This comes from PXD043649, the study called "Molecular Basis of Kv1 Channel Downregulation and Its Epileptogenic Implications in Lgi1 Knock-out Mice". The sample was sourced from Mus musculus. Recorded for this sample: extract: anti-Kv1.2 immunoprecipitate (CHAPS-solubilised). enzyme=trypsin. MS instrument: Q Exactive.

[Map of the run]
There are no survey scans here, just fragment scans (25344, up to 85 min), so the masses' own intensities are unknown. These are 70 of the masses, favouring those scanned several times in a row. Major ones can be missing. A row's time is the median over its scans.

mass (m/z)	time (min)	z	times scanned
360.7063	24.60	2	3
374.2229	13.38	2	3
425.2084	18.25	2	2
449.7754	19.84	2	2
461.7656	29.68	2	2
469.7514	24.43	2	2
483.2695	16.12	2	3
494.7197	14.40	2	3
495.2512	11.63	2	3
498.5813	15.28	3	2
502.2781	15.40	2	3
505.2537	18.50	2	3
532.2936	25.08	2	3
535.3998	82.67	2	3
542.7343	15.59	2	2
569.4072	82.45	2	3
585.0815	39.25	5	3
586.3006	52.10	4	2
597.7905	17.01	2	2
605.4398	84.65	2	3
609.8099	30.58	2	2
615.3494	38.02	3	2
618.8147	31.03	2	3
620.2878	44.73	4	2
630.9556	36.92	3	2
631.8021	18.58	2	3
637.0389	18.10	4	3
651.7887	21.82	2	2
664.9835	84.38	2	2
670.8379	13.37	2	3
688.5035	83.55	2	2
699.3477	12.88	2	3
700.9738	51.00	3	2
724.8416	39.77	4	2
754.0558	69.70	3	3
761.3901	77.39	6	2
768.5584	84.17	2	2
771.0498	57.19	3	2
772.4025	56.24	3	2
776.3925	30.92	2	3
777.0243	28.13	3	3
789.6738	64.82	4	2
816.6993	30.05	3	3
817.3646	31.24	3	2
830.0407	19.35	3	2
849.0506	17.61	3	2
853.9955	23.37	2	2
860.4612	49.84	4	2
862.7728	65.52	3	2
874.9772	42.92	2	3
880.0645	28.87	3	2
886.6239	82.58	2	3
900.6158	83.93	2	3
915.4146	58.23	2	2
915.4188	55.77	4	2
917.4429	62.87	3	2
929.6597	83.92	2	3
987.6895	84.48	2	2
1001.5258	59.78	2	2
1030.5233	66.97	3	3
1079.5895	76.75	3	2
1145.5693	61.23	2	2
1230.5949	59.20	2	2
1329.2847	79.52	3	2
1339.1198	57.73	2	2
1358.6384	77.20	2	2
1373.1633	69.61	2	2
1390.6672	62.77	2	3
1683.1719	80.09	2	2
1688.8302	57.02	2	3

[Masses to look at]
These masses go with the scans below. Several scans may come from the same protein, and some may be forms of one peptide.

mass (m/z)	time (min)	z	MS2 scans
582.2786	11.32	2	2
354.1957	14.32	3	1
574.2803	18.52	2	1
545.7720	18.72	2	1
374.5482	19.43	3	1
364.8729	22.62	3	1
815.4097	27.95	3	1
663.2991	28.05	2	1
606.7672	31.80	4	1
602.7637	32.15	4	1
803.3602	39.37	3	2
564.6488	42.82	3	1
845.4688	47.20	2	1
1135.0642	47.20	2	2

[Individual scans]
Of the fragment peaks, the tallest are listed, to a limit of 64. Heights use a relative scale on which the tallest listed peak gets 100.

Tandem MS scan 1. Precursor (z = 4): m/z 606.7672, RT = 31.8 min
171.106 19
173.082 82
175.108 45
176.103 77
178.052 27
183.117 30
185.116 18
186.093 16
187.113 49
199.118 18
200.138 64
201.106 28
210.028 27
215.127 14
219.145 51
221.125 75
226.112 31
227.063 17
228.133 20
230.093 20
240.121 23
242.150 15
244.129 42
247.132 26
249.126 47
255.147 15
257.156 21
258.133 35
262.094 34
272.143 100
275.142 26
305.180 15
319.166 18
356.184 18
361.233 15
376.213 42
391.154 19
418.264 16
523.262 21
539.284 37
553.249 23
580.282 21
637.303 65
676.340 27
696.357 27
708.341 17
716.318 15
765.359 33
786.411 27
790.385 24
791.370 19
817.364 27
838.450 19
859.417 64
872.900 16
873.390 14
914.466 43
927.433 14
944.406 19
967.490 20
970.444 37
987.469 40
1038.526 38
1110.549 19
Peak annotations: 376.213 (y3 +TQK), 539.284 (y4 +Y), 676.340 (y5 +H), 790.385 (y6 +N), 927.433 (y7 +H), 553.249 (y13^3), 872.900 (y14^2 +S), 944.406 (y15-NH3^2), 244.129 (a3)
Ranking:
  GDVFTC[Carbamidomethyl]SVM[Oxidation]HEAFHNHYTQK | 40%
  another sequence or form | 60%

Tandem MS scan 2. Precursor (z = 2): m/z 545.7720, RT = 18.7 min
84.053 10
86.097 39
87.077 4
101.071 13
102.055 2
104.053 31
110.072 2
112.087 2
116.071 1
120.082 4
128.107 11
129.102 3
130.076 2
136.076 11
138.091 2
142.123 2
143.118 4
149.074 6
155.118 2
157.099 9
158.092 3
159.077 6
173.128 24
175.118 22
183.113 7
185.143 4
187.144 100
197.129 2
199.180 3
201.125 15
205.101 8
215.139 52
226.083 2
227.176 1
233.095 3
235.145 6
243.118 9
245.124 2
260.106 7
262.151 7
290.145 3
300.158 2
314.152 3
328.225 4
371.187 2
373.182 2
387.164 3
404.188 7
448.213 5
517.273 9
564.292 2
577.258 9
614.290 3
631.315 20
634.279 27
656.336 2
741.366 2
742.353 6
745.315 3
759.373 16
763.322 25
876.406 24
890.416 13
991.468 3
Peak annotations: 175.118 (y1 +R), 290.145 (y2 +D), 404.188 (y3 +N), 517.273 (y4 +L), 631.315 (y5 +N), 759.373 (y6 +Q), 890.416 (y7 +M), 991.468 (y8 +T), 201.125 (b2 +VT), 158.092 (y1-NH3), 387.164 (y3-NH3), 614.290 (y5-NH3), 741.366 (y6-H2O), 742.353 (y6-NH3), 371.187 (y6-H2O^2), 183.113 (b2-H2O), 314.152 (b3-H2O), 173.128 (a2), 86.097 (imm L/I), 101.071 (imm Q), 104.053 (imm M), 112.087 (imm R-NH3)
Ranking:
  VTMQNLNDR | 99%
Source protein: Keratin, type I cytoskeletal 10 (KRT10, P13645, Homo sapiens) (or a close relative), a common contaminant

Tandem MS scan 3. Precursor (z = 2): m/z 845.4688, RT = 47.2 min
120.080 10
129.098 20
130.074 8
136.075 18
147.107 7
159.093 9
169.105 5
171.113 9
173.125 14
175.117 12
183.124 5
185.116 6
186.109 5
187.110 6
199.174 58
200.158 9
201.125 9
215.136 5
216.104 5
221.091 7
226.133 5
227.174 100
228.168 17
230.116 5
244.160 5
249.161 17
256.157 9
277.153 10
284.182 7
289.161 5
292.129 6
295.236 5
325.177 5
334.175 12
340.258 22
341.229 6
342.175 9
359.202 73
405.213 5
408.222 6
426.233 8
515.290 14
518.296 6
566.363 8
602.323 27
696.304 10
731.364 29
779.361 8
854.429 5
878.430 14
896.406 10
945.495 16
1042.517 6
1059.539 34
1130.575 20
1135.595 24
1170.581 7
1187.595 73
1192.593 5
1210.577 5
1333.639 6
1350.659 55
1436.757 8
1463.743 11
Peak annotations: nothing assigned
Ranking: unassigned

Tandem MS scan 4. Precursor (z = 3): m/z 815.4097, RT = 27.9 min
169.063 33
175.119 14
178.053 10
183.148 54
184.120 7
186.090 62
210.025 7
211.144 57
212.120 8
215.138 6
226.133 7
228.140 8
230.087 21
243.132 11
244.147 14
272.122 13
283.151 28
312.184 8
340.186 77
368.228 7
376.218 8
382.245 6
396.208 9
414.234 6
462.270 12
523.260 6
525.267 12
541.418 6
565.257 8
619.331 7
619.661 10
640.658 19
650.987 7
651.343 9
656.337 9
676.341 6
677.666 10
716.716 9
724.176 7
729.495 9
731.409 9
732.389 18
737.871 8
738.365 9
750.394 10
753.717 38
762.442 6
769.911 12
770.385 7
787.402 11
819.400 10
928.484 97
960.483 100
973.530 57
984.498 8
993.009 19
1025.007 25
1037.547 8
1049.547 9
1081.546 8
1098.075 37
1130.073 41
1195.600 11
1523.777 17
Peak annotations: 175.119 (y1 +R), 462.270 (y4 +LSS), 819.400 (y14^2), 960.483 (y16^2 +PK[Carbamidomethyl]), 1025.007 (y17^2 +E), 1081.546 (y18^2 +L), 1130.073 (y19^2 +P), 753.717 (y19^3), 525.267 (b5), 787.402 (y14-CH4SO^2), 928.484 (y16-CH4SO^2), 993.009 (y17-CH4SO^2), 1049.547 (y18-CH4SO^2), 1098.075 (y19-CH4SO^2), 340.186 (internal PLE), 382.245 (internal PK[Carbamidomethyl]V)
Ranking:
  GQPLEPK[Carbamidomethyl]VYTM[Oxidation]GPPREELSSR | 30%
  another sequence or form | 70%

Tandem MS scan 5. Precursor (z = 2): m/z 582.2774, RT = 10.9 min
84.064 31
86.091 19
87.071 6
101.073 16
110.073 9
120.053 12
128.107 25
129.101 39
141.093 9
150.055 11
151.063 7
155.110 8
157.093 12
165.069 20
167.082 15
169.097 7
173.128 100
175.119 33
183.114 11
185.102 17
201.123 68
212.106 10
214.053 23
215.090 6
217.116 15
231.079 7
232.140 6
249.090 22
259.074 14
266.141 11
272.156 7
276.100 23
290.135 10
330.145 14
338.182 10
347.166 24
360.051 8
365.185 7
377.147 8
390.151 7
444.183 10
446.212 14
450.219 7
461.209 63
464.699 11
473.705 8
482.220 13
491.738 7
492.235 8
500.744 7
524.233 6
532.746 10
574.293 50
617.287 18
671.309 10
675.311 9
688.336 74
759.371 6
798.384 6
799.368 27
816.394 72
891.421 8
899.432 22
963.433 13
Compared with scan 2, the neutral mass is about 73.01 Da heavier. The peaks in common include scan 2's b2 and y1. Moved by the same mass: that scan's y7 to 963.433.
Peak annotations: 175.119 (y1 +R), 347.166 (y2 +D[Carbamidomethyl]), 461.209 (y3 +N), 574.293 (y4 +L), 688.336 (y5 +N), 816.394 (y6 +Q), 963.433 (y7 +M[Oxidation]), 482.220 (y7^2), 532.746 (y8^2 +T), 201.123 (b2 +VT), 444.183 (y3-NH3), 671.309 (y5-NH3), 798.384 (y6-H2O), 899.432 (y7-CH4SO), 450.219 (y7-CH4SO^2), 473.705 (y7-NH3^2), 500.744 (y8-CH4SO^2), 524.233 (y8-NH3^2), 183.114 (b2-H2O), 330.145 (b3-H2O), 799.368 (b7-H2O), 173.128 (a2), 231.079 (internal TM[Oxidation]-H2O), 249.090 (internal TM[Oxidation]), 276.100 (internal M[Oxidation]Q), 377.147 (internal TM[Oxidation]Q)
Ranking:
  VTM[Oxidation]QNLND[Carbamidomethyl]R | 70%
  another sequence or form | 30%
Source protein: Keratin, type I cytoskeletal 10 (KRT10, P13645, Homo sapiens) (or a close relative), a common contaminant, if the peptide is right

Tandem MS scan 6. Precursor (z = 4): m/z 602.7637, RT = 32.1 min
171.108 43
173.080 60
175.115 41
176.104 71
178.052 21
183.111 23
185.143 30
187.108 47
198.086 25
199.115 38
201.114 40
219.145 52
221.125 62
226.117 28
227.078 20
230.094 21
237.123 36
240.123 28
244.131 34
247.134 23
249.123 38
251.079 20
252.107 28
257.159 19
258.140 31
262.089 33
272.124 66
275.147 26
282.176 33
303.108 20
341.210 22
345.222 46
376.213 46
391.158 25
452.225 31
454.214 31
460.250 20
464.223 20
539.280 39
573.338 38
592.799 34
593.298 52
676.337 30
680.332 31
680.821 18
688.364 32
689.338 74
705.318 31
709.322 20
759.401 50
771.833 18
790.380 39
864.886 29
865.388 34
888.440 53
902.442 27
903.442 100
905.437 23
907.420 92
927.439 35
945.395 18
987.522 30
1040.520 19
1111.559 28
Peak annotations: 376.213 (y3 +TQK), 539.280 (y4 +Y), 676.337 (y5 +H), 226.117 (y5^3), 790.380 (y6 +N), 927.439 (y7 +H), 464.223 (y7^2), 272.124 (b3 +GDV), 257.159 (y2-H2O), 244.131 (a3)
Ranking:
  GDVFTC[Carbamidomethyl]SVMHEAFHNHYTQK | 40%
  another sequence or form | 60%

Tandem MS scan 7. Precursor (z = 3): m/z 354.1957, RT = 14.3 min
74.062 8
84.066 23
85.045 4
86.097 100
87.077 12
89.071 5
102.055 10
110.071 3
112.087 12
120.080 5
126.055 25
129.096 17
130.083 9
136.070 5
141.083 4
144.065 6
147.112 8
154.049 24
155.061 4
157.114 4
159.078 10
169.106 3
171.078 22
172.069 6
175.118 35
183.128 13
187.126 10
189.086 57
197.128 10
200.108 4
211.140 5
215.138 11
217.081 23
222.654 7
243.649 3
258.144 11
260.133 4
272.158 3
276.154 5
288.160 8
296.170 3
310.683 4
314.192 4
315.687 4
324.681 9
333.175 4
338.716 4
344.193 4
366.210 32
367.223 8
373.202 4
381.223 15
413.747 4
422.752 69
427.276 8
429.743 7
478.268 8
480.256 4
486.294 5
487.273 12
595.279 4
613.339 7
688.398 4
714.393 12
Peak annotations: 175.118 (y1 +R), 222.654 (y3^2 +LR), 315.687 (y4^2 +E[Carbamidomethyl]), 366.210 (y5^2 +T), 422.752 (y6^2 +I), 487.273 (y7^2 +E), 217.081 (b2 +SE), 314.192 (y2-NH3), 427.276 (y3-NH3), 613.339 (y4-NH3), 714.393 (y5-NH3), 413.747 (y6-H2O^2), 478.268 (y7-H2O^2), 189.086 (a2), 197.128 (internal IT-H2O), 215.138 (internal IT), 86.097 (imm L/I), 102.055 (imm E), 112.087 (imm R-NH3)
Ranking:
  SEITE[Carbamidomethyl]LRR | 90%
Source protein: Keratin, type I cytoskeletal 10 (KRT10, P13645, Homo sapiens) (or a close relative), a common contaminant

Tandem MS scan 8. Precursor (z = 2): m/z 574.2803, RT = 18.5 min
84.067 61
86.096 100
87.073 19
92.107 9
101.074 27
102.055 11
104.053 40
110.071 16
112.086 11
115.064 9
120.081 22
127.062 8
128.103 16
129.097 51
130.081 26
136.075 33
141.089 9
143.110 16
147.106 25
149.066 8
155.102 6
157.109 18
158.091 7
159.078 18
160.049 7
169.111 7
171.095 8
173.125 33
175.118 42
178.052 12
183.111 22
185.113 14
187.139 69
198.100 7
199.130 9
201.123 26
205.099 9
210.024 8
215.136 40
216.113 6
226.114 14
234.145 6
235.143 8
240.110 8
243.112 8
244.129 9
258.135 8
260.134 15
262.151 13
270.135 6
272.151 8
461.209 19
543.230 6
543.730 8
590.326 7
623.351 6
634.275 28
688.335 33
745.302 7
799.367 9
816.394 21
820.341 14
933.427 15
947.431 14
Relative to scan 2, this peptide measures about 57.02 Da heavier. The peaks in common include scan 2's b2 and y1. Moved by the same mass: scan 2's y3 to 461.209, y5 to 688.335, y6 to 816.394, y7 to 947.431.
Peak annotations: 175.118 (y1 +R), 461.209 (y3 +ND[Carbamidomethyl]), 688.335 (y5 +NL), 816.394 (y6 +Q), 947.431 (y7 +M), 201.123 (b2 +VT), 157.109 (y1-H2O), 158.091 (y1-NH3), 799.367 (y6-NH3), 183.111 (b2-H2O), 86.096 (imm L/I), 104.053 (imm M), 112.086 (imm R-NH3)
Ranking:
  VTMQNLND[Carbamidomethyl]R | 75%
  another sequence or form | 25%
Source protein: Keratin, type I cytoskeletal 10 (KRT10, P13645, Homo sapiens) (or a close relative), a common contaminant, if the peptide is right

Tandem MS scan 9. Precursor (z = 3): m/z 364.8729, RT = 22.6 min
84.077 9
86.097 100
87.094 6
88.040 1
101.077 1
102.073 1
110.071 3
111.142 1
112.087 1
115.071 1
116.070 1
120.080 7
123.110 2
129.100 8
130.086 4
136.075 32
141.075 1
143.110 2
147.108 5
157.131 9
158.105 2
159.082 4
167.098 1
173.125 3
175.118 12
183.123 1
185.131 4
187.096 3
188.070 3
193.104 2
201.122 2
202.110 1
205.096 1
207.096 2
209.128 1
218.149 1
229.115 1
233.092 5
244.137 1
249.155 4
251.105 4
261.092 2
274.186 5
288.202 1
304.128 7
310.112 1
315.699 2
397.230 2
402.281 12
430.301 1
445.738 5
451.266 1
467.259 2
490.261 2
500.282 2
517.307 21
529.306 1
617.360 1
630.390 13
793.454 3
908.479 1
Peak annotations: 175.118 (y1 +R), 274.186 (y2 +V), 402.281 (y3 +K), 517.307 (y4 +D), 630.390 (y5 +L), 315.699 (y5^2), 793.454 (y6 +Y), 397.230 (y6^2), 908.479 (y7 +S[Formyl]), 490.261 (y8^2 +A), 500.282 (y4-NH3), 445.738 (y7-H2O^2), 157.131 (a2), 201.122 (internal LD-CO), 229.115 (internal LD), 86.097 (imm L/I), 88.040 (imm D), 112.087 (imm R-NH3), 136.075 (imm Y)
Ranking:
  LAS[Formyl]YLDKVR | 85%
  another sequence or form | 15%
Source protein: Keratin, type I cytoskeletal 10 (KRT10, P13645, Homo sapiens) (or a close relative), a common contaminant

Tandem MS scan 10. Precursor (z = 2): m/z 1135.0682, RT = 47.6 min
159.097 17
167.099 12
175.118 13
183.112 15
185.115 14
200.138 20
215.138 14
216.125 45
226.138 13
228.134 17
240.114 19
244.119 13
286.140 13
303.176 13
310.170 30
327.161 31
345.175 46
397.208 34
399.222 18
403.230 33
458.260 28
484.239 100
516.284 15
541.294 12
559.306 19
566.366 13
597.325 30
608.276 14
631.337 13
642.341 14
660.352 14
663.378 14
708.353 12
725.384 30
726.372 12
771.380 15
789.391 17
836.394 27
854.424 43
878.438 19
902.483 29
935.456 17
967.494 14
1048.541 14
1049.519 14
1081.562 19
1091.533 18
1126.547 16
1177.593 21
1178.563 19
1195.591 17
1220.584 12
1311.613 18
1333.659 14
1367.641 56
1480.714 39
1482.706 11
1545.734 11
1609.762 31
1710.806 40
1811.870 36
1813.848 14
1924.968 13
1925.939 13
Peak annotations: 397.208 (y3 +SYK), 484.239 (y4 +S), 597.325 (y5 +I), 725.384 (y6 +Q), 854.424 (y7 +E), 967.494 (y8 +I), 1081.562 (y9 +N), 1195.591 (y10 +N), 1367.641 (y11 +D[Carbamidomethyl]), 1480.714 (y12 +I), 1609.762 (y13 +E), 1710.806 (y14 +T), 1811.870 (y15 +T), 1924.968 (y16 +L), 1091.533 (y18^2 +KE), 345.175 (b3 +SKE), 458.260 (b4 +L), 559.306 (b5 +T), 660.352 (b6 +T), 789.391 (b7 +E), 902.483 (b8 +I), 708.353 (b12^2), 1177.593 (y10-H2O), 1178.563 (y10-NH3), 327.161 (b3-H2O), 541.294 (b5-H2O), 642.341 (b6-H2O), 771.380 (b7-H2O), 1126.547 (precursor-NH3^2), 200.138 (internal NI-CO), 215.138 (internal LT), 228.134 (internal NI), 286.140 (internal ID[Carbamidomethyl])
Ranking:
  SKELTTEID[Carbamidomethyl]NNIEQISSYK | 90%
Source protein: Keratin, type I cytoskeletal 10 (KRT10, P13645, Homo sapiens) (or a close relative), a common contaminant

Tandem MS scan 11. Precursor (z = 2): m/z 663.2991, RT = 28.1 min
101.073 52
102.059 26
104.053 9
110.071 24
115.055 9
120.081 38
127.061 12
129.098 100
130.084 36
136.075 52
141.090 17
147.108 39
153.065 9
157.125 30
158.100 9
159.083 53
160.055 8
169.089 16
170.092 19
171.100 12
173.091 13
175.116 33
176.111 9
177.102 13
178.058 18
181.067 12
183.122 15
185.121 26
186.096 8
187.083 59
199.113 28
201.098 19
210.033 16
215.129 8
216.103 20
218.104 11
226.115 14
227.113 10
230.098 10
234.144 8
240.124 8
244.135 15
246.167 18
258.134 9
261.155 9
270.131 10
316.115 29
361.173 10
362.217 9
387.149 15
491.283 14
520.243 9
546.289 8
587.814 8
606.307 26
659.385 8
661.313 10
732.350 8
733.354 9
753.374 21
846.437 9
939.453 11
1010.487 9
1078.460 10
Peak annotations: 234.144 (y2 +SK), 491.283 (y4 +EK), 606.307 (y5 +N[Deamidated]), 753.374 (y6 +F), 939.453 (y7 +W), 1010.487 (y8 +A), 316.115 (b3 +DAE), 387.149 (b4 +A), 130.084 (y1-NH3), 120.081 (imm F)
Ranking:
  DAEAWFN[Deamidated]EKSK | 99%
Source protein: Keratin, type I cytoskeletal 10 (KRT10, P13645, Homo sapiens) (or a close relative), a common contaminant

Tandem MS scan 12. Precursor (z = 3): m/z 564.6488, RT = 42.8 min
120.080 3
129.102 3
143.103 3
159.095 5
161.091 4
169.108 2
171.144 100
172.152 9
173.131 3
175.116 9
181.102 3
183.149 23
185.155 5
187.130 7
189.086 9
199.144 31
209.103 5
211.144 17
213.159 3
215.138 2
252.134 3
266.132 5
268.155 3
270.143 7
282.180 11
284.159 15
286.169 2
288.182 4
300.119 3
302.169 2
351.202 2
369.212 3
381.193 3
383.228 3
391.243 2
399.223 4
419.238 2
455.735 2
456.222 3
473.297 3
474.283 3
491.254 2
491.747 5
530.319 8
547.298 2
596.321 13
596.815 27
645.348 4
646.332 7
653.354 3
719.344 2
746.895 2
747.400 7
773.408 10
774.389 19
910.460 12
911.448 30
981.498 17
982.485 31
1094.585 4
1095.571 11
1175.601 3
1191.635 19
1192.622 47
Peak annotations: nothing assigned
Ranking: unassigned

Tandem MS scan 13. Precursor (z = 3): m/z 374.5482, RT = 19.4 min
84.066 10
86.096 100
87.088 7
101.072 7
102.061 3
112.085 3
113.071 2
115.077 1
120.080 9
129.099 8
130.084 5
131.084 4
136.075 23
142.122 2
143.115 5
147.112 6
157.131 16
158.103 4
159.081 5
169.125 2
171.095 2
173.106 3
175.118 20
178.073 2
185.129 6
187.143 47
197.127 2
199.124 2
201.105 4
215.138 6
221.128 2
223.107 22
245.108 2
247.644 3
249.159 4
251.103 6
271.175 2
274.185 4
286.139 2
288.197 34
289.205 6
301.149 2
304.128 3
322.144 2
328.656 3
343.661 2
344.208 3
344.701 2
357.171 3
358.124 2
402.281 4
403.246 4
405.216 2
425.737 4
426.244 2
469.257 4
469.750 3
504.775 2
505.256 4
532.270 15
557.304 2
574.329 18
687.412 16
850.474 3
Relative to scan 9, the neutral mass is about 29.03 Da heavier. The peaks in common include scan 9's y1, y2 and y3. Shifted by that mass, divided by the ion's charge: scan 9's y8^2 to 504.775.
Peak annotations: 175.118 (y1 +R), 274.185 (y2 +V), 402.281 (y3 +K), 574.329 (y4 +D[Carbamidomethyl]), 687.412 (y5 +L), 344.208 (y5^2), 850.474 (y6 +Y), 425.737 (y6^2), 469.257 (y7^2 +S), 504.775 (y8^2 +A), 185.129 (b2 +LA), 557.304 (y4-NH3), 157.131 (a2), 223.107 (internal SY-CO), 251.103 (internal SY), 286.139 (internal LD[Carbamidomethyl]), 301.149 (internal D[Carbamidomethyl]K), 86.096 (imm L/I), 112.085 (imm R-NH3), 136.075 (imm Y)
Ranking:
  LASYLD[Carbamidomethyl]KVR | 90%
Source protein: Keratin, type I cytoskeletal 10 (KRT10, P13645, Homo sapiens) (or a close relative), a common contaminant

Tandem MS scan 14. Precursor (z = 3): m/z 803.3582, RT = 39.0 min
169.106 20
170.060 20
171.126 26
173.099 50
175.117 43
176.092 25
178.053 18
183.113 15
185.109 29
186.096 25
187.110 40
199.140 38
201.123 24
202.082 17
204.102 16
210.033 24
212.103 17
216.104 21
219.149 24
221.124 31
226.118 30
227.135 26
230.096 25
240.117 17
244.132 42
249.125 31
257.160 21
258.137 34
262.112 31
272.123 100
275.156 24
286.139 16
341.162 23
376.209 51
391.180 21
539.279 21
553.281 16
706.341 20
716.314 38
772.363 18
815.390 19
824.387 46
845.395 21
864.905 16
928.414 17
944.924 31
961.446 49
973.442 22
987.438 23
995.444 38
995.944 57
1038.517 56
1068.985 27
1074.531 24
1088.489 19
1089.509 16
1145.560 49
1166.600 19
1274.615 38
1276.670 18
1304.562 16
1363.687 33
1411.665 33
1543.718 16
Peak annotations: 539.279 (y4), 1074.531 (y8), 1145.560 (y9 +A), 1274.615 (y10 +E), 1411.665 (y11 +H), 706.341 (y11^2), 864.905 (y14^2 +SVM), 944.924 (y15^2 +C[Carbamidomethyl]), 995.444 (y16^2 +T), 1068.985 (y17^2 +F), 272.123 (b3 +GDV), 772.363 (y6-H2O), 244.132 (a3), 995.944 (y16^2 13C)
Ranking:
  GDVFTC[Carbamidomethyl]SVMHEAFHNHYTQK | 40%
  another sequence or form | 60%

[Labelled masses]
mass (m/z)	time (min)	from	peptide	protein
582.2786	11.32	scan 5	VTM[Oxidation]QNLND[Carbamidomethyl]R (uncertain)	KRT10 of Homo sapiens (or a close relative), a contaminant, if the peptide is right
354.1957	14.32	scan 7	SEITE[Carbamidomethyl]LRR	KRT10 of Homo sapiens (or a close relative), a contaminant
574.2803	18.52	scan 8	VTMQNLND[Carbamidomethyl]R (uncertain)	KRT10 of Homo sapiens (or a close relative), a contaminant, if the peptide is right
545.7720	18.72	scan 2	VTMQNLNDR	KRT10 of Homo sapiens (or a close relative), a contaminant
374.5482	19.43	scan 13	LASYLD[Carbamidomethyl]KVR	KRT10 of Homo sapiens (or a close relative), a contaminant
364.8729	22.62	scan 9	LAS[Formyl]YLDKVR	KRT10 of Homo sapiens (or a close relative), a contaminant
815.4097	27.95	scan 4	GQPLEPK[Carbamidomethyl]VYTM[Oxidation]GPPREELSSR (only a guess)	-
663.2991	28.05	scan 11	DAEAWFN[Deamidated]EKSK	KRT10 of Homo sapiens (or a close relative), a contaminant
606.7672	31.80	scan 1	GDVFTC[Carbamidomethyl]SVM[Oxidation]HEAFHNHYTQK (only a guess)	-
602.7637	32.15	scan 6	GDVFTC[Carbamidomethyl]SVMHEAFHNHYTQK (only a guess)	-
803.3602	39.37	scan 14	GDVFTC[Carbamidomethyl]SVMHEAFHNHYTQK (only a guess)	-
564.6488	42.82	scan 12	no label	-
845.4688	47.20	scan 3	no label	-
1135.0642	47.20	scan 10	SKELTTEID[Carbamidomethyl]NNIEQISSYK	KRT10 of Homo sapiens (or a close relative), a contaminant

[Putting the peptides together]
- Scans 2, 7, 9, 10, 11 and 13: 5 peptides of Keratin, type I cytoskeletal 10 (KRT10, P13645, Homo sapiens), a common contaminant. These scans cover residues 148-165 and 335-370 of its 584 residues. 2 of the peptides could also come from a close relative. Scans 5 and 8 may belong here too.